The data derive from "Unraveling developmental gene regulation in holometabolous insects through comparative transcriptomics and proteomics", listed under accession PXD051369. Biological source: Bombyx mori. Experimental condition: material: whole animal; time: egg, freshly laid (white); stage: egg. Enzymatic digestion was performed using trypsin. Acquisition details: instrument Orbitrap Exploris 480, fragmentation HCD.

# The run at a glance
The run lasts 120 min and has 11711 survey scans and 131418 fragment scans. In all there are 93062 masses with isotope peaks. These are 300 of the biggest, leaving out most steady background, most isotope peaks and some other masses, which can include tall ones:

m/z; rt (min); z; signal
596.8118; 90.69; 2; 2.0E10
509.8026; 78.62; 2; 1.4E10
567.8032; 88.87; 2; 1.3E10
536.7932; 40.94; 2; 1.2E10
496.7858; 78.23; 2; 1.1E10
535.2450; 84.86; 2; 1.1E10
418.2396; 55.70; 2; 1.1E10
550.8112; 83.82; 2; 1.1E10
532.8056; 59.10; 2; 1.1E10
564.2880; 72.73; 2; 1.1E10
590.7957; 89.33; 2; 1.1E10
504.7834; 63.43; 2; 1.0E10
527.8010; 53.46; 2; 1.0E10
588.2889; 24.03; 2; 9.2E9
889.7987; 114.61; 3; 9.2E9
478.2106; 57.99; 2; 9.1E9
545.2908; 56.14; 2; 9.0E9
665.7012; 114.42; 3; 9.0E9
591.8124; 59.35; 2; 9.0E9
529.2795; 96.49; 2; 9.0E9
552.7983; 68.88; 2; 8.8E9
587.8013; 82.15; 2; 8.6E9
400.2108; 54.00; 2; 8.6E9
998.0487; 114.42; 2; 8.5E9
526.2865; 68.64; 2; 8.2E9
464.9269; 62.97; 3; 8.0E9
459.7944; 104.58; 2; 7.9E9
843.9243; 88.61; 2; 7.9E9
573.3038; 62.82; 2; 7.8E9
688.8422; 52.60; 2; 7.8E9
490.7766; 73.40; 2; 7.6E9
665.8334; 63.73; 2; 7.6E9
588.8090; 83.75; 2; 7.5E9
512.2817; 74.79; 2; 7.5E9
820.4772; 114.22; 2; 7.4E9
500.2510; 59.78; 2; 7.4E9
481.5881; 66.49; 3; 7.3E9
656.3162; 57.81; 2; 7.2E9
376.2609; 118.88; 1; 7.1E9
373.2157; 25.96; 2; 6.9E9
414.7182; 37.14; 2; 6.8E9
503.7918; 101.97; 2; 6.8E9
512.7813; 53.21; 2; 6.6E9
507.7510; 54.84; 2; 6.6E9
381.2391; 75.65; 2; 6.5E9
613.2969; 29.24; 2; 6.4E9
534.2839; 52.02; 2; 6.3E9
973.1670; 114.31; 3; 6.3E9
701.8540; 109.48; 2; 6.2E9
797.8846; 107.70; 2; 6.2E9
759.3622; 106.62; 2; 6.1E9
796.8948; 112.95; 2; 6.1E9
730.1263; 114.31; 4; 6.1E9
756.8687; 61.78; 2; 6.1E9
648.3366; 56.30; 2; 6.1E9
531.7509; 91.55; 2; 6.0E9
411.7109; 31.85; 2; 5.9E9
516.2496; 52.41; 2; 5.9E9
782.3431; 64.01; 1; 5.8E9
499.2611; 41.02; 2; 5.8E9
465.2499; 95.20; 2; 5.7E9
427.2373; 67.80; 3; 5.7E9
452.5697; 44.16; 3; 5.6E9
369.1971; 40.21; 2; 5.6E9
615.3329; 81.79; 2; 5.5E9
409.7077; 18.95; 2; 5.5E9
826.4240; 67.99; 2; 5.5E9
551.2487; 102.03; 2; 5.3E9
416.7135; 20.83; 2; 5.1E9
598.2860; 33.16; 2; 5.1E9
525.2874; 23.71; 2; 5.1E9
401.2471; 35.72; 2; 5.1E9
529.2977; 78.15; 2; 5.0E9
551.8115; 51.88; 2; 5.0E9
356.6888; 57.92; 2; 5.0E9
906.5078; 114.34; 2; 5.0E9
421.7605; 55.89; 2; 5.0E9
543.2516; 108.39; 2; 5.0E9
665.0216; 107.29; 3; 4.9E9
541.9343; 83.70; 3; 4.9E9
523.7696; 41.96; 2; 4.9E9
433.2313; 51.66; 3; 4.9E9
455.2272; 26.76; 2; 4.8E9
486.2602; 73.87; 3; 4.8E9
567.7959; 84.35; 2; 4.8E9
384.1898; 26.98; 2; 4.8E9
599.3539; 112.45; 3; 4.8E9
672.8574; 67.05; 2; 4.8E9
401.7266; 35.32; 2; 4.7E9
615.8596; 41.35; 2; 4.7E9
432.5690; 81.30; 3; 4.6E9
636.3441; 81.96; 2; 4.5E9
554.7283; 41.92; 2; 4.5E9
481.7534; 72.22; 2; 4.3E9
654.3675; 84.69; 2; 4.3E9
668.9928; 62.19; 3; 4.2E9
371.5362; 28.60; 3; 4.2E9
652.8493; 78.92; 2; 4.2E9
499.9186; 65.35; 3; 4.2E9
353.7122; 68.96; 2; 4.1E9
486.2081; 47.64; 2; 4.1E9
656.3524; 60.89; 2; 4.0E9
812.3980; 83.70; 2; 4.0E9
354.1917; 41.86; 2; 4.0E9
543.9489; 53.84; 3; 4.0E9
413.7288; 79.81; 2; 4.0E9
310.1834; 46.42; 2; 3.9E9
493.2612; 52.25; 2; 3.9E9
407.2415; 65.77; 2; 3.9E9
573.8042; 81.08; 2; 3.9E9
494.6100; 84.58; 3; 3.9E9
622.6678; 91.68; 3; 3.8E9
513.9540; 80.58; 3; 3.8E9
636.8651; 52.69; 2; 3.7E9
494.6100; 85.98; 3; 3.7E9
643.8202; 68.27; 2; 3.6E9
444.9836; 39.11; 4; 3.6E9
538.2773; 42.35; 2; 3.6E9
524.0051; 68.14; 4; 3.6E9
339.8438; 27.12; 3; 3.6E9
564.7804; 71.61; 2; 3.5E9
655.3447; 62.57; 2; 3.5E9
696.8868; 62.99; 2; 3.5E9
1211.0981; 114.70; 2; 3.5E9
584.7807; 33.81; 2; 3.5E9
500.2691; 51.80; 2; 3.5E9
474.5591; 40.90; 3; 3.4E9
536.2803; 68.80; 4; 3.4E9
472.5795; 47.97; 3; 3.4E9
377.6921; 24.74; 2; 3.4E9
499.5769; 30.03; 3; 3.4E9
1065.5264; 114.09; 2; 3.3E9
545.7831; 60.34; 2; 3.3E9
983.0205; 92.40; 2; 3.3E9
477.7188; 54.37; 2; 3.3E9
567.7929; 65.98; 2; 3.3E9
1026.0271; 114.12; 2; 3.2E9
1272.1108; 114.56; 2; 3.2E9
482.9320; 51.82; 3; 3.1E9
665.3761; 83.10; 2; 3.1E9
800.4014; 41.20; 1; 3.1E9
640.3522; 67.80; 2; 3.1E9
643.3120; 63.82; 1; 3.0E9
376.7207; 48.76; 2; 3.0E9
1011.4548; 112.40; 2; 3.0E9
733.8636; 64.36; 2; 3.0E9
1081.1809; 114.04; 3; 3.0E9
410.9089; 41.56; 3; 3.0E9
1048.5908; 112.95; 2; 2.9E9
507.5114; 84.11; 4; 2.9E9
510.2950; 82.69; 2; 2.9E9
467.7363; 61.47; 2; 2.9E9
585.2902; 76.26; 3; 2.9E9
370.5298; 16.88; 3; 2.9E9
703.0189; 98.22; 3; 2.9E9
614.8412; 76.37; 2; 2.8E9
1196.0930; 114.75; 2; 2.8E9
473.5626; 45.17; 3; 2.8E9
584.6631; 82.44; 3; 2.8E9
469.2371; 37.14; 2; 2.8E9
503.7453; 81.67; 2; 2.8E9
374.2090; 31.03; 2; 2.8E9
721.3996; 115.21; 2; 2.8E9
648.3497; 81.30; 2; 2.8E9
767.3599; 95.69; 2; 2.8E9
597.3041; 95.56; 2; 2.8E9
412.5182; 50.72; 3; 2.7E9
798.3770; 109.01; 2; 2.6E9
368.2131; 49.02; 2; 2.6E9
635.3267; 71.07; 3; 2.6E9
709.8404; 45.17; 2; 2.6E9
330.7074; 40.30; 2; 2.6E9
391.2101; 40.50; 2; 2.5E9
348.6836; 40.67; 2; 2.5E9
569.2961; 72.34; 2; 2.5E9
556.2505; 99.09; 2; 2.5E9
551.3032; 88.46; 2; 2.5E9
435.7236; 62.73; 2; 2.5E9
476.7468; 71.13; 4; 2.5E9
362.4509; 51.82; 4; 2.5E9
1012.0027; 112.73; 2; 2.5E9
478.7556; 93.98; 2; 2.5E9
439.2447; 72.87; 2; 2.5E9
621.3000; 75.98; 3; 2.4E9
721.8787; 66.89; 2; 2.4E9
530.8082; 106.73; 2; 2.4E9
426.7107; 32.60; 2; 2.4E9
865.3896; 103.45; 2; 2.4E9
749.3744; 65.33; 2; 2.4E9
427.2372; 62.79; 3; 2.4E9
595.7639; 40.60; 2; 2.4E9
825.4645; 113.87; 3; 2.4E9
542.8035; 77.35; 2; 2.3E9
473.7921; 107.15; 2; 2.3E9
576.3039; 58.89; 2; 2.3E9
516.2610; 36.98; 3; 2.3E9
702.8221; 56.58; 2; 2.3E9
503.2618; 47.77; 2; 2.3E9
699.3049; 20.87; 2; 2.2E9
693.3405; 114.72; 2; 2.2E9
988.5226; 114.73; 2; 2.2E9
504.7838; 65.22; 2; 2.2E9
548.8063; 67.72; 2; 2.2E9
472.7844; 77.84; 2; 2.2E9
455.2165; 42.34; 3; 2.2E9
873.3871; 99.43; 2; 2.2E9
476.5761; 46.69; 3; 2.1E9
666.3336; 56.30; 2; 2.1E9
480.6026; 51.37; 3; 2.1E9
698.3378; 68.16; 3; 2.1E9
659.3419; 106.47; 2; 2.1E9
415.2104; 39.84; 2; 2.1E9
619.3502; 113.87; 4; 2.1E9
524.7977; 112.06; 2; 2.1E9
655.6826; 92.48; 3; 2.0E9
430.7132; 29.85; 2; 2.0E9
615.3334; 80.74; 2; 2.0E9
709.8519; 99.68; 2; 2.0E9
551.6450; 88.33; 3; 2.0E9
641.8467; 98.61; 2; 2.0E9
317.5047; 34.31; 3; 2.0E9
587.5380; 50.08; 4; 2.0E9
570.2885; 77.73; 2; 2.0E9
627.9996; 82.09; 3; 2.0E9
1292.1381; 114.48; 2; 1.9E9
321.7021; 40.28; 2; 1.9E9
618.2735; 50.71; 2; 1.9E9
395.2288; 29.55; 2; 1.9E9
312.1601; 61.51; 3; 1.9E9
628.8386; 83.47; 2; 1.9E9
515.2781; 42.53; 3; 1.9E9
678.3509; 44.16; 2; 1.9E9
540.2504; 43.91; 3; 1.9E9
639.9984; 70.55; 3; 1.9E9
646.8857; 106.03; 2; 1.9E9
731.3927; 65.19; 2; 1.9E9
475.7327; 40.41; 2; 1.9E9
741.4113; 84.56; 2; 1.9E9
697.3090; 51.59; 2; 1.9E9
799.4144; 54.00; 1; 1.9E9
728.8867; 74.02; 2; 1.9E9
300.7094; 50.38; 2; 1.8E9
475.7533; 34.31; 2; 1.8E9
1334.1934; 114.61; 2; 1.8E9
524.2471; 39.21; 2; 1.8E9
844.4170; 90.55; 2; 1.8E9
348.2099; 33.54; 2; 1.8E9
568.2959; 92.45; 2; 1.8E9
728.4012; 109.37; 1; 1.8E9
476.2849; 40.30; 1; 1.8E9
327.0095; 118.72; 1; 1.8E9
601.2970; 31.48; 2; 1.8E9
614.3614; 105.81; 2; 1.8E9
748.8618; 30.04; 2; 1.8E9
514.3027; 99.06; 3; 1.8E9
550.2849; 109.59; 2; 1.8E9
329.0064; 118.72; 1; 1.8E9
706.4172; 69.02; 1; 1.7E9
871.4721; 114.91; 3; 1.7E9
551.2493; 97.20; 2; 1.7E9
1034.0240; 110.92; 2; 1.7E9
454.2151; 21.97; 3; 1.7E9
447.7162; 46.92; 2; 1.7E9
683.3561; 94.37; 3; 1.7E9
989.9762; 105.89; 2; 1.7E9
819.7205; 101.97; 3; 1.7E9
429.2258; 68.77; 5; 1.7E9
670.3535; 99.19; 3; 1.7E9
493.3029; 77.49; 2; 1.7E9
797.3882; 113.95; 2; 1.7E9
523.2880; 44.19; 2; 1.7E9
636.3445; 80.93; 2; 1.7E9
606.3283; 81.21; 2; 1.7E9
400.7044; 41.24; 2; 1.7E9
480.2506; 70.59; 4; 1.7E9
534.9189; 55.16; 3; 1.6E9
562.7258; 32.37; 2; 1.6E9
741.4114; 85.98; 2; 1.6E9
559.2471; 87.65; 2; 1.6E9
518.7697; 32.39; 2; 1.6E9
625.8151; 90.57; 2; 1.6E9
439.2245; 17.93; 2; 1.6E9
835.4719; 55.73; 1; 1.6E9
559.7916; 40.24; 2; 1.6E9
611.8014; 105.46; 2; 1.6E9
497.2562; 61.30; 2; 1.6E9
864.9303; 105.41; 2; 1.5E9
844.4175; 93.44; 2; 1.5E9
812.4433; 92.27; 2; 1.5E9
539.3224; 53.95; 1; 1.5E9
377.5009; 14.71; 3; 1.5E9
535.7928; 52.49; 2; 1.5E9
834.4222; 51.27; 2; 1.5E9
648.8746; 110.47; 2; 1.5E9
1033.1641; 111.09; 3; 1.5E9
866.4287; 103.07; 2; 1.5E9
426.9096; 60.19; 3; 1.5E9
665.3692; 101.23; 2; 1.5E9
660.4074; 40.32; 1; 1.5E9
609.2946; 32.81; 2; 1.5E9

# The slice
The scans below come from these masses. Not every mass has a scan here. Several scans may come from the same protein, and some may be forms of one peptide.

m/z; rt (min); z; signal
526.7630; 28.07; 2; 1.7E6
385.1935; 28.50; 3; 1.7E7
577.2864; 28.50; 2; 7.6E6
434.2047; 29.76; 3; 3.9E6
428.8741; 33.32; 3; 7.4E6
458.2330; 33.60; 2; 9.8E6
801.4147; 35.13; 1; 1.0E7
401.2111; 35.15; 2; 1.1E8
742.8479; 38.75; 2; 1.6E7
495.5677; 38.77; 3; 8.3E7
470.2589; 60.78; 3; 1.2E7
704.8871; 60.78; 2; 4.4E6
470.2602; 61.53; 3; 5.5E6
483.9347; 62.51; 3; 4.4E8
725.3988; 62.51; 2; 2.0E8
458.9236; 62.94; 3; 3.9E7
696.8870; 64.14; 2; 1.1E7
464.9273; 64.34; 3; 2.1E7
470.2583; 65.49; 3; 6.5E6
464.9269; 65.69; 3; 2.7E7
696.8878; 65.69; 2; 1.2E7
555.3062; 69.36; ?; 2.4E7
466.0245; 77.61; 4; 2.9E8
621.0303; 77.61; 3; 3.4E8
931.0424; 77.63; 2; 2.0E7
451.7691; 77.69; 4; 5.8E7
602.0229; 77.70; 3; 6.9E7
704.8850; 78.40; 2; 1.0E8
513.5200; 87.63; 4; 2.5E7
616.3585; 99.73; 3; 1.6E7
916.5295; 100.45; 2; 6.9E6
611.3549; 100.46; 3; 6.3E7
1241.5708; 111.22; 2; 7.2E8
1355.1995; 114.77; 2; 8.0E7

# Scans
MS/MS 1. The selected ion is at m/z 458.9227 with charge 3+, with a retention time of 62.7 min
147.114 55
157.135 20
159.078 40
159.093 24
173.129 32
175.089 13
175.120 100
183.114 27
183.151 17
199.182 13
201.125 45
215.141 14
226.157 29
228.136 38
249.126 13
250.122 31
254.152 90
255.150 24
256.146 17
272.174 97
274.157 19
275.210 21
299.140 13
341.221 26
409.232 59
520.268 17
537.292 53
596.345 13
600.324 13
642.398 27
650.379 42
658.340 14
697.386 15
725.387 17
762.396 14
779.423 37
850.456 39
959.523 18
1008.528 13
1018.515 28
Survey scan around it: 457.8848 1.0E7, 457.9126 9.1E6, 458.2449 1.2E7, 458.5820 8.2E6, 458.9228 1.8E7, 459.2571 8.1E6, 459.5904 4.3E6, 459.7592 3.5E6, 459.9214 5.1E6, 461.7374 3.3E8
Peptide: S[-18.0106]AILSAAELQHPR
Chance of being right: 60%
Close rivals: SAILS[-18.0106]AAELQHPR, probability 5%; something unlisted, probability 35%
From: Vitellogenin (VG, Q27309), if the peptide is right
Peak annotations, assuming the first:
mz,ion
159.078,int. SA
173.129,int. LS-CO
175.120,y1+
183.114,int. LS-H2O
201.125,int. LS
226.157,a3+
254.152,b3+
255.150,y2-NH3+
272.174,y2+
409.232,y3+
520.268,y4-NH3+
537.292,y4+
596.345,b7+
650.379,y5+
725.387,b8+
762.396,y6-NH3+
779.423,y6+
850.456,y7+
1008.528,y9+

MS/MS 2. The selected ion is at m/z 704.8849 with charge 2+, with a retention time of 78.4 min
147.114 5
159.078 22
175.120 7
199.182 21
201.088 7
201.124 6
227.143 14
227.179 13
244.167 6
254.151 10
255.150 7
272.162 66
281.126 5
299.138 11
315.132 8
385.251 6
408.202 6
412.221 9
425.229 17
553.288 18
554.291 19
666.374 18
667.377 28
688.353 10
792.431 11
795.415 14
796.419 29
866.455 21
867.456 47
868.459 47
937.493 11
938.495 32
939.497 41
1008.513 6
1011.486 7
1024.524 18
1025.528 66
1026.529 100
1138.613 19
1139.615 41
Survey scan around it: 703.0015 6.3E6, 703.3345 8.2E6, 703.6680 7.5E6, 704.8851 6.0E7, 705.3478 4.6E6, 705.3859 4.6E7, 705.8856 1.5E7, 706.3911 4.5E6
Peptide: SAILSAAELQH[+15.9949]PR
Chance of being right: 65%
Close rivals: SAILSAAELQHP[+15.9949]R, probability 10%; something unlisted, probability 25%
From: Vitellogenin (VG, Q27309), if the peptide is right
Peak annotations, assuming the first:
mz,ion
159.078,b2+
175.120,y1+
244.167,a3+
254.151,b3-H2O+
255.150,y2-NH3+
272.162,b3+
385.251,b4+
408.202,y3-NH3+
425.229,y3+
553.288,y4+
666.374,y5+
795.415,y6+
866.455,y7+
937.493,y8+
1024.524,y9+

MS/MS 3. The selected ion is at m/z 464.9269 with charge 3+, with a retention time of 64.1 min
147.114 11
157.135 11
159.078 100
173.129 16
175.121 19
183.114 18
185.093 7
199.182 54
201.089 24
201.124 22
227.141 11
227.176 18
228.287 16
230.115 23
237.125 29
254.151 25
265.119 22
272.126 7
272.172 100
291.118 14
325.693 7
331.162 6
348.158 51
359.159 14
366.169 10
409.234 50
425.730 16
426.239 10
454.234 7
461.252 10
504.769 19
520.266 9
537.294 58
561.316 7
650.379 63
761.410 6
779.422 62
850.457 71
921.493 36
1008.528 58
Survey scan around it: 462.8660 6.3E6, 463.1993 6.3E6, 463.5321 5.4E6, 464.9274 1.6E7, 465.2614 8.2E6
Peptide: SAILSAAELQHPR
Chance of being right: 99%
From: Vitellogenin (VG, Q27309)
Peak annotations:
mz,ion
159.078,b2+
173.129,int. LS-CO
175.121,y1+
183.114,int. LS-H2O
199.182,int. IL-CO
201.089,int. AE
201.124,int. LS
227.176,int. IL
230.115,int. SAA
254.151,b3-H2O+
272.126,int. AAE
272.172,y2+
325.693,y5++
359.159,int. SAAE
409.234,y3+
425.730,y7++
461.252,y8++
504.769,y9++
520.266,y4-NH3+
537.294,y4+
561.316,y10++
650.379,y5+
761.410,y6-H2O+
779.422,y6+
850.457,y7+
921.493,y8+
1008.528,y9+

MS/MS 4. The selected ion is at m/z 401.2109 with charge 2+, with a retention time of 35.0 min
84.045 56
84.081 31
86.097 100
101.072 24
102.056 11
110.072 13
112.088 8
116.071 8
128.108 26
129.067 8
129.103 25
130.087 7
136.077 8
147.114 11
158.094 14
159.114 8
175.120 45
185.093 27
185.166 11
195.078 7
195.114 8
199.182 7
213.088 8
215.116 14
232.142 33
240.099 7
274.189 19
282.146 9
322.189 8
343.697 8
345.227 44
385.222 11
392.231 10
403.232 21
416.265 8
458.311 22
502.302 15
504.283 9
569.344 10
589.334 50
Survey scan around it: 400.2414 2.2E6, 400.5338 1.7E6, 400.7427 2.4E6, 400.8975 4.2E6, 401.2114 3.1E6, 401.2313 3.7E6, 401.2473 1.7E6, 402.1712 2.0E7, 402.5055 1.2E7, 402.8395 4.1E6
Peptide: DPSVEVR
Chance of being right: 99%
From: Vitellogenin (VG, Q27309)
Peak annotations:
mz,ion
84.045,immonium E-H2O
102.056,immonium E
112.088,immonium R-NH3
158.094,y1-NH3+
175.120,y1+
185.093,a2+
195.078,b2-H2O+
213.088,b2+
274.189,y2+
343.697,y6++
385.222,y3-H2O+
403.232,y3+
502.302,y4+
589.334,y5+

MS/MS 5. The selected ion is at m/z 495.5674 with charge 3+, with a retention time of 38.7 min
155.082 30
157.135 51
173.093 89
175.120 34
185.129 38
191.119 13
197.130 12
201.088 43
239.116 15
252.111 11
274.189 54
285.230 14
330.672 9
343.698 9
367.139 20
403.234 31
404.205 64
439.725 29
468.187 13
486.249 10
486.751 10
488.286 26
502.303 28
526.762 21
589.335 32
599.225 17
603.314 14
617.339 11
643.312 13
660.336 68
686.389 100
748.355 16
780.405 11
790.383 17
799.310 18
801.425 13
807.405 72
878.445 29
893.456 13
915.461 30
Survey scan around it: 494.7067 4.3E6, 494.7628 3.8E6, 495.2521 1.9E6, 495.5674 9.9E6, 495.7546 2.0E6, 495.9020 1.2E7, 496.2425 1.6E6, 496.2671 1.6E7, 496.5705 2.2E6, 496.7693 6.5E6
Compared with scan 4, this peptide measures about 683.27 Da heavier. Recurring here: scan 4's y1+, y2+, y3+, y4+, y5+ and y6++.
Peptide: AEMTHNDPSVEVR
Chance of being right: 99%
From: Vitellogenin (VG, Q27309)
Peak annotations:
mz,ion
173.093,a2+
175.120,y1+
201.088,b2+
239.116,int. TH
252.111,int. HN
274.189,y2+
343.698,y6++
367.139,int. HND
403.234,y3+
468.187,int. THND
502.303,y4+
526.762,y9++
589.335,y5+
686.389,y6+
799.310,b7+
915.461,y8+

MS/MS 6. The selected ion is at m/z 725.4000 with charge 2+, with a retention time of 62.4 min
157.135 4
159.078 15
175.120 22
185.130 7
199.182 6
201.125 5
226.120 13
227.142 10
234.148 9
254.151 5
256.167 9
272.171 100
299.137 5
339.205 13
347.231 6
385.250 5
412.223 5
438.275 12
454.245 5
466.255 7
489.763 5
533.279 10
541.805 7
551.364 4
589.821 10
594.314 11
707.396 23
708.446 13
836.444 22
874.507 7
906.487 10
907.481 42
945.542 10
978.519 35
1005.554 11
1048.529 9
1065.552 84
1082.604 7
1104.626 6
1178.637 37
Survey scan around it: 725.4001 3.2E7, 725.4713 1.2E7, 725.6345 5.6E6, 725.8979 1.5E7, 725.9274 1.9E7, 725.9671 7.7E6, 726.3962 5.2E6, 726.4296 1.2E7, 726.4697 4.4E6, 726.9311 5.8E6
Against scan 3, the neutral mass is about 57.03 Da heavier. The peaks in common include that scan's b2+, y1+ and y2+. Shifted by that mass: scan 3's y3+ to 466.255, y4+ to 594.314, y5+ to 707.396, y6+ to 836.444, y7+ to 907.481.
Peptide: SAILSAAELQH[+57.0215]PR
Chance of being right: 90%
From: Vitellogenin (VG, Q27309)
Peak annotations:
mz,ion
157.135,int. AI-CO
159.078,b2+
175.120,y1+
185.130,int. AI
201.125,int. LS
254.151,b3-H2O+
272.171,y2+
385.250,b4+
454.245,y7++
466.255,y3+
489.763,y8++
533.279,y9++
589.821,b11++
594.314,y4+
707.396,y5+
836.444,y6+
907.481,y7+
978.519,y8+
1048.529,y9-NH3+
1065.552,y9+

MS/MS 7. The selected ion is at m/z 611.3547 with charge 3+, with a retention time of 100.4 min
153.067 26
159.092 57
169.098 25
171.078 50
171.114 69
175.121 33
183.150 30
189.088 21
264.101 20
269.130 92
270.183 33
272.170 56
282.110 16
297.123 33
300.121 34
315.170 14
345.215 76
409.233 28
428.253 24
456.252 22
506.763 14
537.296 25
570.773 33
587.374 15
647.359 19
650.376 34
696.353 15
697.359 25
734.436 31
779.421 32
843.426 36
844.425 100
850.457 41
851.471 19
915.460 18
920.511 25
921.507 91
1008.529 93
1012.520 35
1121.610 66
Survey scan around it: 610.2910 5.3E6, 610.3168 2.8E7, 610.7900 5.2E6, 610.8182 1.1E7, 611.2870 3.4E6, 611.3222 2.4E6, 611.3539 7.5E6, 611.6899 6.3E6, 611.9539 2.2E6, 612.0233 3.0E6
Relative to scan 3, this peptide measures about 439.28 Da heavier. The peaks in common include scan 3's y1+, y2+, y3+, y4+, y5+, y6+, y7+ and y9+.
Peptide: AVLK[+27.9949]SAILSAAELQHPR
Chance of being right: 85%
Close rivals: something unlisted, probability 15%
From: Vitellogenin (VG, Q27309)
Peak annotations:
mz,ion
171.114,b2+
175.121,y1+
272.170,y2+
315.170,int. K[+27.9949]SA
409.233,y3+
428.253,int. LK[+27.9949]SA
537.296,y4+
650.376,y5+
779.421,y6+
850.457,y7+
1008.529,y9+
1121.610,y10+

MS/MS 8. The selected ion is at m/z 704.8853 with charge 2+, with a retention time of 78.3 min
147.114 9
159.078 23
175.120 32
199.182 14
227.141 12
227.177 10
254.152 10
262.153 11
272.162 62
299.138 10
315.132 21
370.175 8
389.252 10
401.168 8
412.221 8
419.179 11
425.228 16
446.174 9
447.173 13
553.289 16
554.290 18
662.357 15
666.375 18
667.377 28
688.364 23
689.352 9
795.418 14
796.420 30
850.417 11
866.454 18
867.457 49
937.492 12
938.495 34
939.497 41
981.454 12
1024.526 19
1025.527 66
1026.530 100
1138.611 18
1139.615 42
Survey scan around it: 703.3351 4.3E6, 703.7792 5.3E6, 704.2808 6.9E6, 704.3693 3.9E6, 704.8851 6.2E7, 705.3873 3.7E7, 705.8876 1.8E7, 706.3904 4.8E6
Peptide: SAILSAAELQH[+15.9949]PR
Chance of being right: 50%
Close rivals: SAILSAAELQHP[+15.9949]R, probability 25%; something unlisted, probability 25%
From: Vitellogenin (VG, Q27309), if the peptide is right
Peak annotations, assuming the first:
mz,ion
159.078,b2+
175.120,y1+
254.152,b3-H2O+
272.162,b3+
425.228,y3+
553.289,y4+
666.375,y5+
795.418,y6+
866.454,y7+
937.492,y8+
1024.526,y9+

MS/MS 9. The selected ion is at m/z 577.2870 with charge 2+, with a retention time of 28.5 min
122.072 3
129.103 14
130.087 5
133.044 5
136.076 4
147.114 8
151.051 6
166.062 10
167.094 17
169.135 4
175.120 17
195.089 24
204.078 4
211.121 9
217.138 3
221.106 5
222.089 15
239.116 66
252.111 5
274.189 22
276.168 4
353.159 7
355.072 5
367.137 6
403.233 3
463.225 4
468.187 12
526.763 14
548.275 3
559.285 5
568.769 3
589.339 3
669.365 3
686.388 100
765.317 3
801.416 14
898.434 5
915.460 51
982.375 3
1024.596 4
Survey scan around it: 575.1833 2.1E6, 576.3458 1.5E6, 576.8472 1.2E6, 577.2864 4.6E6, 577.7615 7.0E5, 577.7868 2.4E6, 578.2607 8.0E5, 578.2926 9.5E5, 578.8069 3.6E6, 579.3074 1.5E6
Relative to scan 5, this peptide measures about 331.12 Da lighter. Recurring here: scan 5's y1+, y2+, y3+, y5+, y6+, y8+ and y9++. Shifted by that mass: scan 5's b7+ to 468.187 (b4+ here).
Peptide: THNDPSVEVR
Chance of being right: 99%
From: Vitellogenin (VG, Q27309)
Peak annotations:
mz,ion
175.120,y1+
211.121,a2+
221.106,b2-H2O+
239.116,b2+
252.111,int. HN
274.189,y2+
353.159,b3+
367.137,int. HND
403.233,y3+
468.187,b4+
526.763,y9++
568.769,precursor-NH3++
589.339,y5+
669.365,y6-NH3+
686.388,y6+
801.416,y7+
898.434,y8-NH3+
915.460,y8+

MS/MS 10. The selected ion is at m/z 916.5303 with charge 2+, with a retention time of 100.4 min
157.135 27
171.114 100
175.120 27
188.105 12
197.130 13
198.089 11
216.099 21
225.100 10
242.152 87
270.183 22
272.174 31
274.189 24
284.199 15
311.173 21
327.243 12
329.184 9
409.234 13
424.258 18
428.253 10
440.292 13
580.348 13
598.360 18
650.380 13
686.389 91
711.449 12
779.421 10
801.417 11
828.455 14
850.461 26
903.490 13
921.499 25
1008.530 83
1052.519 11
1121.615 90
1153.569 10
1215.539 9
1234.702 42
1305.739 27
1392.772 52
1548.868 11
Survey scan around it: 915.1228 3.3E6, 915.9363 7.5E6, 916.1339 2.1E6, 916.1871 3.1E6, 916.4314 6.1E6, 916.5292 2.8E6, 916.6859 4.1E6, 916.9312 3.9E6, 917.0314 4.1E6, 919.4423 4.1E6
Same neutral mass as scan 7, in a different charge state and at about the same time. The peaks in common include scan 7's y1+, y2+, y3+, y5+, y6+, y7+, y9+ and y10+.
Peptide: AVLK[+27.9949]SAILSAAELQHPR
Chance of being right: 90%
From: Vitellogenin (VG, Q27309)
Peak annotations:
mz,ion
171.114,b2+
175.120,y1+
242.152,int. LQ
270.183,int. LK[+27.9949]
272.174,y2+
284.199,b3+
409.234,y3+
428.253,int. LK[+27.9949]SA
440.292,b4+
580.348,b6-H2O+
598.360,b6+
650.380,y5+
711.449,b7+
779.421,y6+
850.461,y7+
903.490,y8-H2O+
921.499,y8+
1008.530,y9+
1121.615,y10+
1234.702,y11+
1305.739,y12+
1392.772,y13+
1548.868,y14+

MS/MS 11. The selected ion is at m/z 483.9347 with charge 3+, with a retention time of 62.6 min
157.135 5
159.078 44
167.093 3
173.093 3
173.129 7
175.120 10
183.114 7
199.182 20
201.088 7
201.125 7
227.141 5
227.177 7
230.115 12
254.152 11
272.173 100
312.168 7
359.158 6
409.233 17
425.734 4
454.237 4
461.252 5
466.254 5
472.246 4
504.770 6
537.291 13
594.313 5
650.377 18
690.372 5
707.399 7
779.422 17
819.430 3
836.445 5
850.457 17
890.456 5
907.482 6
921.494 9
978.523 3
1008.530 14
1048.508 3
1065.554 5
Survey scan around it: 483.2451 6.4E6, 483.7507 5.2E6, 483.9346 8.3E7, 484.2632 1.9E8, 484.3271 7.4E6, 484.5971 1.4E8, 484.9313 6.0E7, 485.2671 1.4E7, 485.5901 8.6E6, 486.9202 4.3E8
Peptide: no reliable match

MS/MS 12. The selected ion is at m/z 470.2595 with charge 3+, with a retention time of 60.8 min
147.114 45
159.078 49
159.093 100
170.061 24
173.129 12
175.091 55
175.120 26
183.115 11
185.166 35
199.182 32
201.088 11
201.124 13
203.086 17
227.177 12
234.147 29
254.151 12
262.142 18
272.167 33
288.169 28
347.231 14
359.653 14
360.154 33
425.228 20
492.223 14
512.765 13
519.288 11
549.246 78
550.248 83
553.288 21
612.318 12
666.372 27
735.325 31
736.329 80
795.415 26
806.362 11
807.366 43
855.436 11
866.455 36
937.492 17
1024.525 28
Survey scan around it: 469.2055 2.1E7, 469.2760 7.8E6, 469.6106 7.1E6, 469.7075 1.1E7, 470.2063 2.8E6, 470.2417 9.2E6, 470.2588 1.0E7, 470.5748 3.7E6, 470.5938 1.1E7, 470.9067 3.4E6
Relative to scan 3, this peptide measures about 16.00 Da heavier. Recurring here: that scan's b2+ and y1+. Moved by the same mass: that scan's y2+ to 288.169, y3+ to 425.228, y4+ to 553.288, y5+ to 666.372, y6+ to 795.415.
Peptide: SAILSAAELQHP[+15.9949]R
Chance of being right: 70%
Close rivals: something unlisted, probability 30%
From: Vitellogenin (VG, Q27309), if the peptide is right
Peak annotations:
mz,ion
159.078,b2+
175.120,y1+
254.151,b3-H2O+
288.169,y2+
425.228,y3+
512.765,y9++
553.288,y4+
666.372,y5+
795.415,y6+
866.455,y7+
937.492,y8+
1024.525,y9+

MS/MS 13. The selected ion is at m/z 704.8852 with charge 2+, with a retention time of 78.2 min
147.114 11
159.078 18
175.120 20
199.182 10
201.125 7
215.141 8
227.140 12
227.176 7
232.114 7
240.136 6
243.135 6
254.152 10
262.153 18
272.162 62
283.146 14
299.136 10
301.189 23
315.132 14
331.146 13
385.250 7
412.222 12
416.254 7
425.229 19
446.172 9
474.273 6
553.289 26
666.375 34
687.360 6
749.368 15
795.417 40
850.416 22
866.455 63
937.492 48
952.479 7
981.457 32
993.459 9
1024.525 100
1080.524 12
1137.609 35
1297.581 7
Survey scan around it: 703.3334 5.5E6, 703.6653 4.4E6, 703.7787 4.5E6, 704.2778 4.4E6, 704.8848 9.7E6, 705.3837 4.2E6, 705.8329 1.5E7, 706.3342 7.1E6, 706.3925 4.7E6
Peptide: SAILSAAELQH[+15.9949]PR
Chance of being right: 50%
Close rivals: SAILSAAELQHP[+15.9949]R, probability 25%; something unlisted, probability 25%
From: Vitellogenin (VG, Q27309), if the peptide is right
Peak annotations, assuming the first:
mz,ion
159.078,b2+
175.120,y1+
199.182,int. IL-CO
201.125,int. LS
215.141,int. EL-CO
227.176,int. IL
243.135,int. EL
254.152,b3-H2O+
272.162,b3+
385.250,b4+
425.229,y3+
553.289,y4+
666.375,y5+
795.417,y6+
866.455,y7+
937.492,y8+
1024.525,y9+
1137.609,b11+

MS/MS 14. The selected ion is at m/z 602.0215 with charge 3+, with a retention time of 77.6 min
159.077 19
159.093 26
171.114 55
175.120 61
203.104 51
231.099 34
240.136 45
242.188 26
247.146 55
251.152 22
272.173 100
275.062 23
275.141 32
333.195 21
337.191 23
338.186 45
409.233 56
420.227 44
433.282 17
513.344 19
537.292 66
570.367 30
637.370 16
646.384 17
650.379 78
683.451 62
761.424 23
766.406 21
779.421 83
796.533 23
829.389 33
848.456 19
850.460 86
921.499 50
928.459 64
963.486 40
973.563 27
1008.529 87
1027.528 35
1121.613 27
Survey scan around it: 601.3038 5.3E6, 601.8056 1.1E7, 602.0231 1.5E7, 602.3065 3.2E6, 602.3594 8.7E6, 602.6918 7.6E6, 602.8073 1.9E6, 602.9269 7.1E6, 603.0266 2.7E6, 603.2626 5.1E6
Against scan 7, this peptide measures about 28.00 Da lighter. Shared peaks include scan 7's y2+, y3+, y4+, y5+, y6+, y7+, y9+ and y10+.
Peptide: AVLKSAILSAAELQHPR
Chance of being right: 99%
From: Vitellogenin (VG, Q27309)
Peak annotations:
mz,ion
159.077,int. SA
171.114,b2+
175.120,y1+
242.188,int. LK
272.173,y2+
409.233,y3+
433.282,b9-H2O++
537.292,y4+
570.367,b6+
650.379,y5+
683.451,b7+
779.421,y6+
796.533,b8+
850.460,y7+
921.499,y8+
1008.529,y9+
1121.613,y10+

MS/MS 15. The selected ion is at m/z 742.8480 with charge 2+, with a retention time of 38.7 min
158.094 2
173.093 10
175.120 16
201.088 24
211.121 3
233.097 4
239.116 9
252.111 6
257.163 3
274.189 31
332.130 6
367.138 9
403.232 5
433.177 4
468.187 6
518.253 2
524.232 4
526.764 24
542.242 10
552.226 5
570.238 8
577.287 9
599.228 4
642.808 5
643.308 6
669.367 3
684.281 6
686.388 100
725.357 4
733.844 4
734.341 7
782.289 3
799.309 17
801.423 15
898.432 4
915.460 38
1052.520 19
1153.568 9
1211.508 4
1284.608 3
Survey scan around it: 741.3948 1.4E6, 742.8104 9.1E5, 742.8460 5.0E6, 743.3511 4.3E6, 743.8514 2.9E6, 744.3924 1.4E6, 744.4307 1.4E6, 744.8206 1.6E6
The same neutral mass as scan 5, at another charge and at about the same time. Recurring here: scan 5's b2+, b7+, y1+, y2+, y3+, y6+, y8+ and y9++.
Peptide: AEMTHNDPSVEVR
Chance of being right: 99%
From: Vitellogenin (VG, Q27309)
Peak annotations:
mz,ion
158.094,y1-NH3+
173.093,a2+
175.120,y1+
201.088,b2+
211.121,int. TH-CO
233.097,int. MT
239.116,int. TH
252.111,int. HN
257.163,y2-NH3+
274.189,y2+
332.130,b3+
367.138,int. HND
403.232,y3+
433.177,b4+
468.187,int. THND
518.253,y9-NH3++
526.764,y9++
542.242,a5+
552.226,b5-H2O+
570.238,b5+
577.287,y10++
642.808,y11++
643.308,y11++ M+1
669.367,y6-NH3+
684.281,b6+
686.388,y6+
733.844,precursor-H2O++
734.341,precursor-NH3++
782.289,b7-NH3+
799.309,b7+
801.423,y7+
898.432,y8-NH3+
915.460,y8+
1052.520,y9+
1153.568,y10+
1211.508,b11+
1284.608,y11+

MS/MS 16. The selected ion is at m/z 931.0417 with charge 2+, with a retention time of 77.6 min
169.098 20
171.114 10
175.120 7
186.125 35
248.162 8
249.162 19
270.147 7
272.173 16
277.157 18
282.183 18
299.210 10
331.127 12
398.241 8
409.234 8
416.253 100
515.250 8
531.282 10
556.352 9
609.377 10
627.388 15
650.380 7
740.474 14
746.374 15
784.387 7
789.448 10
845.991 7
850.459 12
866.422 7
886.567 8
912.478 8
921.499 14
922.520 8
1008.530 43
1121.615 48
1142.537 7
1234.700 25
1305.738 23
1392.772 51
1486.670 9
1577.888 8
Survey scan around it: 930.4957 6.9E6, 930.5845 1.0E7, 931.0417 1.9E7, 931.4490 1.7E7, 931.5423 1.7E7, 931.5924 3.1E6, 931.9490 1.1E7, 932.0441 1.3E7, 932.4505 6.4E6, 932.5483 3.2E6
Against scan 14, the neutral mass is about 57.03 Da heavier. Shared peaks include that scan's y1+, y2+, y3+, y5+, y7+, y8+, y9+ and y10+. Shifted by that mass: scan 14's b6+ to 627.388, b7+ to 740.474.
Peptide: AVLK[+57.0215]SAILSAAELQHPR
Chance of being right: 90%
From: Vitellogenin (VG, Q27309)
Peak annotations:
mz,ion
171.114,b2+
175.120,y1+
272.173,y2+
299.210,int. LK[+57.0215]
409.234,y3+
556.352,b5+
609.377,b6-H2O+
627.388,b6+
650.380,y5+
740.474,b7+
789.448,y14++
845.991,y15++
850.459,y7+
921.499,y8+
1008.530,y9+
1121.615,y10+
1234.700,y11+
1305.738,y12+
1392.772,y13+
1577.888,y14+

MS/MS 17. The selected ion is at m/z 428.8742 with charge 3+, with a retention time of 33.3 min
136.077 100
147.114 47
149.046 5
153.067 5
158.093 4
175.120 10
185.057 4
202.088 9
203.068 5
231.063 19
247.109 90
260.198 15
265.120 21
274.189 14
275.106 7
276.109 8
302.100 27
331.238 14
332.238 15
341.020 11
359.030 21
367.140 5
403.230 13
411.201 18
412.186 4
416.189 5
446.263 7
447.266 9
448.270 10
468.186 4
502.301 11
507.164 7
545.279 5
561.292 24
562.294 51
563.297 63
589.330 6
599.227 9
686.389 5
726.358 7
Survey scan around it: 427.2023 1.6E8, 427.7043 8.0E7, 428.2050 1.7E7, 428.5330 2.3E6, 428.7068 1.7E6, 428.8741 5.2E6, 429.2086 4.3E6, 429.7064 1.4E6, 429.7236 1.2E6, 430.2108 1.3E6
Compared with scan 9, this peptide measures about 131.04 Da heavier. Shared peaks include scan 9's y1+, y2+, y3+, y5+ and y6+. Shifted by that mass: that scan's b4+ to 599.227 (b5+ here).
Peptide: MTHNDPSVEVR
Chance of being right: 90%
From: Vitellogenin (VG, Q27309)
Peak annotations:
mz,ion
158.093,y1-NH3+
175.120,y1+
274.189,y2+
403.230,y3+
502.301,y4+
589.330,y5+
599.227,b5+
686.389,y6+

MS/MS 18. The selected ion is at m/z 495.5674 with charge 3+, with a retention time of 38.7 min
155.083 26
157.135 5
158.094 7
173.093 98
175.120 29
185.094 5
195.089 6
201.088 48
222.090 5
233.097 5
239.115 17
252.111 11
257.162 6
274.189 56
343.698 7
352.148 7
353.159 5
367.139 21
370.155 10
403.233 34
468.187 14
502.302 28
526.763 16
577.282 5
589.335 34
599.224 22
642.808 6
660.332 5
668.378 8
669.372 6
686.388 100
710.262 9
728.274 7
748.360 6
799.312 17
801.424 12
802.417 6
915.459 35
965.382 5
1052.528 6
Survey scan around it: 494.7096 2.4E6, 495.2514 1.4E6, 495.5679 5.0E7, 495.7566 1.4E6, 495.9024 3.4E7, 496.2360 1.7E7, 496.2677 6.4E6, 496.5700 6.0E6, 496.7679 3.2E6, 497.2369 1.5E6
The same precursor as scan 5 and at about the same time. Recurring here: that scan's y2+, y3+, y4+, y5+, y6+, y6++, y8+ and y9++.
Peptide: AEMTHNDPSVEVR
Chance of being right: 99%
From: Vitellogenin (VG, Q27309)
Peak annotations:
mz,ion
158.094,y1-NH3+
173.093,a2+
175.120,y1+
185.094,int. PS
201.088,b2+
233.097,int. MT
239.115,int. TH
252.111,int. HN
257.162,y2-NH3+
274.189,y2+
343.698,y6++
352.148,int. MTH-H2O
353.159,int. THN
367.139,int. HND
370.155,int. MTH
403.233,y3+
468.187,int. THND
502.302,y4+
526.763,y9++
577.282,y10++
589.335,y5+
642.808,y11++
668.378,y6-H2O+
686.388,y6+
799.312,b7+
915.459,y8+
965.382,b9-H2O+
1052.528,y9+

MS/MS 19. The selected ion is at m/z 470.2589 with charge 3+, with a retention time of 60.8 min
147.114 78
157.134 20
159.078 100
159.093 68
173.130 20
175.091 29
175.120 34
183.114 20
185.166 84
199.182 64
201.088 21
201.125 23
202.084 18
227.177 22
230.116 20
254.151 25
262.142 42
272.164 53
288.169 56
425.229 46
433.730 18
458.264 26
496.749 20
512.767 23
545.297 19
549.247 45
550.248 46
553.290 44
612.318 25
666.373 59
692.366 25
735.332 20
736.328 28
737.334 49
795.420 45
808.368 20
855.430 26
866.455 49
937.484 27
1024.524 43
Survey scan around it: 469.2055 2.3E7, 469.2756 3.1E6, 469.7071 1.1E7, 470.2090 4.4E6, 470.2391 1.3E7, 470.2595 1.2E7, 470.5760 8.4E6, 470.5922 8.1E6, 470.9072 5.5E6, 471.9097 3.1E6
Compared with scan 3, this peptide measures about 16.00 Da heavier. Recurring here: that scan's b2+ and y1+. Shifted by that mass: scan 3's y2+ to 288.169, y3+ to 425.229, y4+ to 553.290, y5+ to 666.373, y6+ to 795.420.
Peptide: SAILSAAELQHP[+15.9949]R
Chance of being right: 85%
Close rivals: something unlisted, probability 15%
From: Vitellogenin (VG, Q27309)
Peak annotations:
mz,ion
159.078,b2+
173.130,int. LS-CO
175.120,y1+
183.114,int. LS-H2O
199.182,int. IL-CO
201.088,int. AE
201.125,int. LS
227.177,int. IL
230.116,int. SAA
254.151,b3-H2O+
272.164,b3+
288.169,y2+
425.229,y3+
433.730,y7++
512.767,y9++
553.290,y4+
666.373,y5+
795.420,y6+
866.455,y7+
937.484,y8+
1024.524,y9+

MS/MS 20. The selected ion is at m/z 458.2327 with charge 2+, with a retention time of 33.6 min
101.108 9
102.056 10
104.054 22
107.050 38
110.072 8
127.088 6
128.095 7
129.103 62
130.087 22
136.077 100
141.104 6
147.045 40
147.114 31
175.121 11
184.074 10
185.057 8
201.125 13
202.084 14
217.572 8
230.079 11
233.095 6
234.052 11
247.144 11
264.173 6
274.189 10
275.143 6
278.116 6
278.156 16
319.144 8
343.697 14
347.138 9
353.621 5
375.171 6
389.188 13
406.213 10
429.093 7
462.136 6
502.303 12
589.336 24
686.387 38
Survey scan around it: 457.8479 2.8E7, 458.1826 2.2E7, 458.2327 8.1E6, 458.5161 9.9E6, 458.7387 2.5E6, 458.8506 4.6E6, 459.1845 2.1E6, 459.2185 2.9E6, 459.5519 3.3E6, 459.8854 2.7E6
Against scan 4, this peptide measures about 114.04 Da heavier. The peaks in common include that scan's y1+, y2+, y4+, y5+ and y6++.
Peptide: NDPSVEVR
Chance of being right: 99%
From: Vitellogenin (VG, Q27309)
Peak annotations:
mz,ion
102.056,immonium E
175.121,y1+
202.084,a2+
230.079,b2+
274.189,y2+
343.697,y6++
502.303,y4+
589.336,y5+
686.387,y6+

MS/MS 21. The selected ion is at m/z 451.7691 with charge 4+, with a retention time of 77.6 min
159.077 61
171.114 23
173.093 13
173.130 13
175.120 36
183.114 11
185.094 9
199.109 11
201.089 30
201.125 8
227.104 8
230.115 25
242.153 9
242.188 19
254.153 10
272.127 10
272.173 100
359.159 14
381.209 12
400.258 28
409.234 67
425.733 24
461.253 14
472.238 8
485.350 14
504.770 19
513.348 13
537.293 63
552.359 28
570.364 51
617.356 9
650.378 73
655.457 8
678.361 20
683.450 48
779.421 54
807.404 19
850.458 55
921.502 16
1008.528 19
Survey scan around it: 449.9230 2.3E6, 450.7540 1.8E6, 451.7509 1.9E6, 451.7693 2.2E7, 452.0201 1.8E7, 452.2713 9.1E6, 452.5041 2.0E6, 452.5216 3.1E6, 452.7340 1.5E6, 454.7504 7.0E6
Same neutral mass as scan 14, at another charge and at about the same time. Recurring here: that scan's y2+, y3+, y4+, y5+, y6+, y7+, y8+ and y9+.
Peptide: AVLKSAILSAAELQHPR
Chance of being right: 99%
From: Vitellogenin (VG, Q27309)
Peak annotations:
mz,ion
159.077,int. SA
171.114,b2+
173.093,int. AE-CO
173.130,int. LS-CO
175.120,y1+
183.114,int. LS-H2O
201.089,int. AE
201.125,int. LS
230.115,int. SAA
242.153,int. LQ
242.188,int. LK
272.127,int. AAE
272.173,y2+
359.159,int. SAAE
381.209,y6-H2O++
400.258,int. LKSA
409.234,y3+
425.733,y7++
461.253,y8++
504.770,y9++
537.293,y4+
552.359,b6-H2O+
570.364,b6+
650.378,y5+
655.457,a7+
683.450,b7+
779.421,y6+
850.458,y7+
921.502,y8+
1008.528,y9+

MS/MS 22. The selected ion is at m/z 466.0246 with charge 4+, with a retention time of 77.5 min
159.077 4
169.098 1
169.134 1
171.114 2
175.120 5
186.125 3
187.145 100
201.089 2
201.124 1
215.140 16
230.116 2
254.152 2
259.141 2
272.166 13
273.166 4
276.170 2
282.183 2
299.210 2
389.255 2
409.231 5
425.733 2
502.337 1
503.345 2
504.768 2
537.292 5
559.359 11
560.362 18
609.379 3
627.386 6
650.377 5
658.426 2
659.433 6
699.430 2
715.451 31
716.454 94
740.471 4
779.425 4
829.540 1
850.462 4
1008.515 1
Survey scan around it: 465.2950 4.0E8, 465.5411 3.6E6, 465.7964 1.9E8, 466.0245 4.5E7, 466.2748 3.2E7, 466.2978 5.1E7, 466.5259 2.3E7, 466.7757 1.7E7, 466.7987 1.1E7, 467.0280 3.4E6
Peptide: AVLK[+57.0215]SAILSAAELQHPR
Chance of being right: 35%
Close rivals: [+57.0215]-AVLKSAILSAAELQHPR, probability 5%; something unlisted, probability 60%
From: Vitellogenin (VG, Q27309), if the peptide is right
Peak annotations, assuming the first:
mz,ion
171.114,b2+
175.120,y1+
409.231,y3+
425.733,y7++
504.768,y9++
537.292,y4+
609.379,b6-H2O+
627.386,b6+
650.377,y5+
740.471,b7+
779.425,y6+
850.462,y7+

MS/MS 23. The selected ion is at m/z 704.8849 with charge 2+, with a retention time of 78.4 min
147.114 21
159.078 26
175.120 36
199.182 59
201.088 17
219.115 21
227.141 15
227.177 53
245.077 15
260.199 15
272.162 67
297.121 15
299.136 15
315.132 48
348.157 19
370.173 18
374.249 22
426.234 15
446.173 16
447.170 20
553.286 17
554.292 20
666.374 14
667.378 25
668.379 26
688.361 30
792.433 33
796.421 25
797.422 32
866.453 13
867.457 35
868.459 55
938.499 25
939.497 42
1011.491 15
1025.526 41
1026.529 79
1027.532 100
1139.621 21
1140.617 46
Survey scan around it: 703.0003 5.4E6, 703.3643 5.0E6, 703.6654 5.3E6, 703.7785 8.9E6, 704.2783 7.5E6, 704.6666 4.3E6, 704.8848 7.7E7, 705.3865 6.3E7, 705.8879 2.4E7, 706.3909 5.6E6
Peptide: SAILSAAELQH[+15.9949]PR
Chance of being right: 25%
Close rivals: SAILSAAELQHP[+15.9949]R, probability 15%; something unlisted, probability 60%
From: Vitellogenin (VG, Q27309), if the peptide is right
Peak annotations, assuming the first:
mz,ion
159.078,b2+
175.120,y1+
272.162,b3+
553.286,y4+
666.374,y5+
866.453,y7+

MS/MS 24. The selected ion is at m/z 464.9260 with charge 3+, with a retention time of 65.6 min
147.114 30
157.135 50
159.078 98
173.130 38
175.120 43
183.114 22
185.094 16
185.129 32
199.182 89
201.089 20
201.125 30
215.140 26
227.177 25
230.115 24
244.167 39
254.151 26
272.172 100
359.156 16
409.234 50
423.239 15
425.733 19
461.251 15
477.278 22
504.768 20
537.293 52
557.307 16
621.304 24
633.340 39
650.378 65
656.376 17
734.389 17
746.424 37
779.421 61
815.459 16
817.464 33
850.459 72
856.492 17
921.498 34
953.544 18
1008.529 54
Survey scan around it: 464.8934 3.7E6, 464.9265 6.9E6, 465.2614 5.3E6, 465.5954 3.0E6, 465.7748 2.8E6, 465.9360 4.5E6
The same precursor as scan 3, but 2 min later. The peaks in common include that scan's y5+, y6+, y7+, y7++, y8+, y8++, y9+ and y9++.
Peptide: SAILSAAELQHPR
Chance of being right: 99%
From: Vitellogenin (VG, Q27309)
Peak annotations:
mz,ion
157.135,int. AI-CO
159.078,b2+
173.130,int. LS-CO
175.120,y1+
183.114,int. LS-H2O
185.129,int. AI
199.182,int. IL-CO
201.089,int. AE
201.125,int. LS
227.177,int. IL
230.115,int. SAA
244.167,a3+
254.151,b3-H2O+
272.172,y2+
359.156,int. SAAE
409.234,y3+
425.733,y7++
461.251,y8++
504.768,y9++
537.293,y4+
650.378,y5+
779.421,y6+
850.459,y7+
921.498,y8+
1008.529,y9+

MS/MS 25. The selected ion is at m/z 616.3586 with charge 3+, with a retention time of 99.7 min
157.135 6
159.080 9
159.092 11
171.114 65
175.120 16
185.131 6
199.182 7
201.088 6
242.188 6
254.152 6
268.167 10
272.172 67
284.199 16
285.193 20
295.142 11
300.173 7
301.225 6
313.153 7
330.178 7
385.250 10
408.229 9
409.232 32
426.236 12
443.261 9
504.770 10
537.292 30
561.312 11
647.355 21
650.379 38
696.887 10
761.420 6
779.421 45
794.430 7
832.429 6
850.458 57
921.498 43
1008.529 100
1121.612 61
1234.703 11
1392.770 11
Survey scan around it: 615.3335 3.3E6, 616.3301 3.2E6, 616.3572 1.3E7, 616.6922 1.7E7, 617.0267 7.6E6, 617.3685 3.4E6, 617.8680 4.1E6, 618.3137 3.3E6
Peptide: no confident match

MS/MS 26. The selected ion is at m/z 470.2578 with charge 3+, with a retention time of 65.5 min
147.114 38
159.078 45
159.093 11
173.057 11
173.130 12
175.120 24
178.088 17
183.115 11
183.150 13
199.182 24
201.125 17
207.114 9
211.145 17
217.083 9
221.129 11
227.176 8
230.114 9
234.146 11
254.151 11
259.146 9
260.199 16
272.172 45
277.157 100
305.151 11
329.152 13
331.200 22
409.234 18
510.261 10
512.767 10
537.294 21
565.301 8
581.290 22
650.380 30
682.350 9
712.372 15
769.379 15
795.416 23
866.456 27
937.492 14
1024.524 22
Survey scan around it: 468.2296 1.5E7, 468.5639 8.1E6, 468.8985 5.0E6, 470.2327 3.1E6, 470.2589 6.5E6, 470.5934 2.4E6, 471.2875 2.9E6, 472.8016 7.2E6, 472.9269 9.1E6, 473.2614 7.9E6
Peptide: no peptide assigned

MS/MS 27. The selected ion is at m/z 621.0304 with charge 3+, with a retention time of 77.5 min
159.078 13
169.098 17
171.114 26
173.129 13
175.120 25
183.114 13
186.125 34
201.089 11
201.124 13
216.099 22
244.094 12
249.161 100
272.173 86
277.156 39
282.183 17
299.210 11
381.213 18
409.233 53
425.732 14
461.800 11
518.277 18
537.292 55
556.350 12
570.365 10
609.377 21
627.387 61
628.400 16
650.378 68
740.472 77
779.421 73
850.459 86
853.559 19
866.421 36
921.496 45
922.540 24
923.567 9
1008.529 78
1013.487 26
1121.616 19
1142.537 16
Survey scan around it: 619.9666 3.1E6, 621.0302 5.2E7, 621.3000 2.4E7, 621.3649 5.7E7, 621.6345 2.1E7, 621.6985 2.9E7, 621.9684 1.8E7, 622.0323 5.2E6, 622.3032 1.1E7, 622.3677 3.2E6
The same neutral mass as scan 16, in a different charge state and at about the same time. Recurring here: scan 16's y1+, y2+, y3+, y5+, y7+, y8+, y9+ and y10+.
Peptide: AVLK[+57.0215]SAILSAAELQHPR
Chance of being right: 65%
Close rivals: [+57.0215]-AVLKSAILSAAELQHPR, probability 5%; something unlisted, probability 30%
From: Vitellogenin (VG, Q27309), if the peptide is right
Peak annotations, assuming the first:
mz,ion
159.078,int. SA
171.114,b2+
173.129,int. LS-CO
175.120,y1+
183.114,int. LS-H2O
201.089,int. AE
201.124,int. LS
272.173,y2+
299.210,int. LK[+57.0215]
381.213,y6-H2O++
409.233,y3+
425.732,y7++
537.292,y4+
556.350,b5+
609.377,b6-H2O+
627.387,b6+
650.378,y5+
740.472,b7+
779.421,y6+
850.459,y7+
853.559,b8+
921.496,y8+
923.567,b9-NH3+
1008.529,y9+
1121.616,y10+

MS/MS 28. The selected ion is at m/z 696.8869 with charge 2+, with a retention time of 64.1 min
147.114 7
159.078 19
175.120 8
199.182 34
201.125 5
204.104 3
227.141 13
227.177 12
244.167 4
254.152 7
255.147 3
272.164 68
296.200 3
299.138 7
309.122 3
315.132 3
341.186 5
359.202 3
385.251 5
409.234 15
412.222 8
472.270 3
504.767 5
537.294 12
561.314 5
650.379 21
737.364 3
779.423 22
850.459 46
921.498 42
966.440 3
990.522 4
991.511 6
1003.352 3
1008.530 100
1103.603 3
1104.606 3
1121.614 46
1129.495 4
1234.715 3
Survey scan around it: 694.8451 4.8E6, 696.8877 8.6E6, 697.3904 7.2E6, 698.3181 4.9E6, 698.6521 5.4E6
Same neutral mass as scan 3, in a different charge state and at about the same time. Recurring here: that scan's y4+, y5+, y6+, y7+, y8+, y9+, y9++ and y10++.
Peptide: SAILSAAELQHPR
Chance of being right: 99%
From: Vitellogenin (VG, Q27309)
Peak annotations:
mz,ion
159.078,b2+
175.120,y1+
199.182,int. IL-CO
201.125,int. LS
227.177,int. IL
244.167,a3+
254.152,b3-H2O+
255.147,y2-NH3+
272.164,b3+
385.251,b4+
409.234,y3+
504.767,y9++
537.294,y4+
561.314,y10++
650.379,y5+
779.423,y6+
850.459,y7+
921.498,y8+
990.522,y9-H2O+
991.511,y9-NH3+
1008.530,y9+
1103.603,b11-H2O+
1104.606,b11-H2O+ M+1
1121.614,b11+

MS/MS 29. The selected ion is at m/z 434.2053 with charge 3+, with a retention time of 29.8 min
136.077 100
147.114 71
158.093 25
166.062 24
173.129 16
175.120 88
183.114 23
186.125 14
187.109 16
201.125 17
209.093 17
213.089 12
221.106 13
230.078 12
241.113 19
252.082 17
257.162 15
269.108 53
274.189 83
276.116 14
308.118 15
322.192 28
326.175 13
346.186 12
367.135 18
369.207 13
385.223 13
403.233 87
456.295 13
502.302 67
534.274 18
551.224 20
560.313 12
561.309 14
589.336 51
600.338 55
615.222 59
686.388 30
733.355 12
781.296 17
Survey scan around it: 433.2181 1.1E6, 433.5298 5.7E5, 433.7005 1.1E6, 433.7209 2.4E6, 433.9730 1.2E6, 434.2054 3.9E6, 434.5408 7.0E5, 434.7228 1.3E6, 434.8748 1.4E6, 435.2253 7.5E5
Relative to scan 17, this peptide measures about 15.99 Da heavier. Recurring here: that scan's y1+, y2+, y3+, y4+, y5+ and y6+. Moved by the same mass: scan 17's b5+ to 615.222.
Peptide: M[+15.9949]THNDPSVEVR
Chance of being right: 75%
Close rivals: MTH[+15.9949]NDPSVEVR, probability 20%
From: Vitellogenin (VG, Q27309)
Peak annotations, assuming the first:
mz,ion
158.093,y1-NH3+
175.120,y1+
187.109,int. SV
213.089,int. DP
230.078,int. ND
257.162,y2-NH3+
274.189,y2+
308.118,b5++
385.223,y3-H2O+
403.233,y3+
502.302,y4+
551.224,b5-CH4SO+
589.336,y5+
615.222,b5+
686.388,y6+
781.296,b7-H2O+

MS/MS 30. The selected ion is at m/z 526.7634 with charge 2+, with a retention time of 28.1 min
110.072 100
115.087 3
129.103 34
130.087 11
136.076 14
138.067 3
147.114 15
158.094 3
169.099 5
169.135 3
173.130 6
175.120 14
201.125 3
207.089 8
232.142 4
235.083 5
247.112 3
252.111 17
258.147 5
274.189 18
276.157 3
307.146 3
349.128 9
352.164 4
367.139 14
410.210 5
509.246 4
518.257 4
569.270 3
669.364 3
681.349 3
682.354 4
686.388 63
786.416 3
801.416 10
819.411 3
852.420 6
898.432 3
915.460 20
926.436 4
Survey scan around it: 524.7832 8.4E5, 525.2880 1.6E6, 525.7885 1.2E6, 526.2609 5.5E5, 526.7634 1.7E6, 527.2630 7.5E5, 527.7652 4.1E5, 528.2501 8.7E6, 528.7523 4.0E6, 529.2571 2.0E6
Against scan 9, this peptide measures about 101.05 Da lighter. Shared peaks include that scan's y1+, y2+, y6+, y7+ and y8+. Moved by the same mass: that scan's b3+ to 252.111 (b2+ here), b4+ to 367.139 (b3+ here).
Peptide: HNDPSVEVR
Chance of being right: 99%
From: Vitellogenin (VG, Q27309)
Peak annotations:
mz,ion
110.072,immonium H
158.094,y1-NH3+
175.120,y1+
235.083,b2-NH3+
252.111,b2+
274.189,y2+
349.128,b3-H2O+
367.139,b3+
669.364,y6-NH3+
686.388,y6+
801.416,y7+
898.432,y8-NH3+
915.460,y8+

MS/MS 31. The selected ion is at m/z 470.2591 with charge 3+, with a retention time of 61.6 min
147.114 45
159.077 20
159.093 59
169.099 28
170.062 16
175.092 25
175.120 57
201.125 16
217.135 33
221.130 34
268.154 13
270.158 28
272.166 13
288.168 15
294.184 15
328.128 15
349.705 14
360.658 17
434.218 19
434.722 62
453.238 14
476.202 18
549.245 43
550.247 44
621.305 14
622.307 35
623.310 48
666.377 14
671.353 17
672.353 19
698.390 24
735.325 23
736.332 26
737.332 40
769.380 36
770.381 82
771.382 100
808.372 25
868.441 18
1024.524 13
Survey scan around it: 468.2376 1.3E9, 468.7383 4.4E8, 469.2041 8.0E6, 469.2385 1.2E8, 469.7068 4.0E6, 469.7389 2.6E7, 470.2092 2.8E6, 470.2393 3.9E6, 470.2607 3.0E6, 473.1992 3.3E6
Peptide: SAILSAAELQHP[+15.9949]R
Chance of being right: 40%
Close rivals: something unlisted, probability 60%
From: Vitellogenin (VG, Q27309), if the peptide is right
Peak annotations:
mz,ion
159.077,b2+
175.120,y1+
270.158,y2-H2O+
272.166,b3+
288.168,y2+
666.377,y5+
1024.524,y9+

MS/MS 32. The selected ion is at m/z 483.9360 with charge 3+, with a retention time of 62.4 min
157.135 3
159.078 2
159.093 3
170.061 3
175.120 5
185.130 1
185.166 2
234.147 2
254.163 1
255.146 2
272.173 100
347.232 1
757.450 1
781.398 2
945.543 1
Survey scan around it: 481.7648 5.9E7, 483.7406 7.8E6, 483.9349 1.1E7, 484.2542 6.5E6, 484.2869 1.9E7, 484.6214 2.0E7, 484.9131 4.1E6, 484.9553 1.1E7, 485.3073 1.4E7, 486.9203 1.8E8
Peptide: no confident match

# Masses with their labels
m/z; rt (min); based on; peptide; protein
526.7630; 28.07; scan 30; HNDPSVEVR; VG
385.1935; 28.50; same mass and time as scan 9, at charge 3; THNDPSVEVR; VG
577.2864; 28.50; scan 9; THNDPSVEVR; VG
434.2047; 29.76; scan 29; M[+15.9949]THNDPSVEVR (site uncertain); VG
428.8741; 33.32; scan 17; MTHNDPSVEVR; VG
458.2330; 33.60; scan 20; NDPSVEVR; VG
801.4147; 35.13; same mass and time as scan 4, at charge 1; DPSVEVR; VG
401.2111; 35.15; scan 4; DPSVEVR; VG
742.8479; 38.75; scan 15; AEMTHNDPSVEVR; VG
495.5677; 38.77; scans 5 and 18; AEMTHNDPSVEVR; VG
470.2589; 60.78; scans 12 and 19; SAILSAAELQHP[+15.9949]R; VG
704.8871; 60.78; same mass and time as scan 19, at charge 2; SAILSAAELQHP[+15.9949]R; VG
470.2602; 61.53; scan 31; SAILSAAELQHP[+15.9949]R (only a guess); VG, if the peptide is right
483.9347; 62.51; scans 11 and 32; no label; -
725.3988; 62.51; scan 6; SAILSAAELQH[+57.0215]PR; VG
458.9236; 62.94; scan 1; S[-18.0106]AILSAAELQHPR (uncertain); VG, if the peptide is right
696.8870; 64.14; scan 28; SAILSAAELQHPR; VG
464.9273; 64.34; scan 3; SAILSAAELQHPR; VG
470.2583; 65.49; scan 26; no label; -
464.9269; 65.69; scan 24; SAILSAAELQHPR; VG
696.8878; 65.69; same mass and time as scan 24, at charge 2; SAILSAAELQHPR; VG
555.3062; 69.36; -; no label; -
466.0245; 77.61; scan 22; AVLK[+57.0215]SAILSAAELQHPR (only a guess); VG, if the peptide is right
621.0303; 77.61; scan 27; AVLK[+57.0215]SAILSAAELQHPR (uncertain); VG, if the peptide is right
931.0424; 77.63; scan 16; AVLK[+57.0215]SAILSAAELQHPR; VG
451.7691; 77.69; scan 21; AVLKSAILSAAELQHPR; VG
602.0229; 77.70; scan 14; AVLKSAILSAAELQHPR; VG
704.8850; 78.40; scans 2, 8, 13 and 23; SAILSAAELQH[+15.9949]PR (uncertain); VG, if the peptide is right
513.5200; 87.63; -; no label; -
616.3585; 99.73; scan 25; no label; -
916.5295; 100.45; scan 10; AVLK[+27.9949]SAILSAAELQHPR; VG
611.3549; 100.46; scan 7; AVLK[+27.9949]SAILSAAELQHPR; VG
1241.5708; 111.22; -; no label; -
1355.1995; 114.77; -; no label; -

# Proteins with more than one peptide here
- Scans 3, 4, 5, 6, 7, 9, 10, 14, 15, 16, 17, 18, 19, 20, 21, 24, 28, 29 and 30: 8 peptides of Vitellogenin (VG, Q27309). These scans cover residues 725-754 of its 1782 residues. Scans 1, 2, 8, 12, 13, 22, 23, 27 and 31 may belong here too.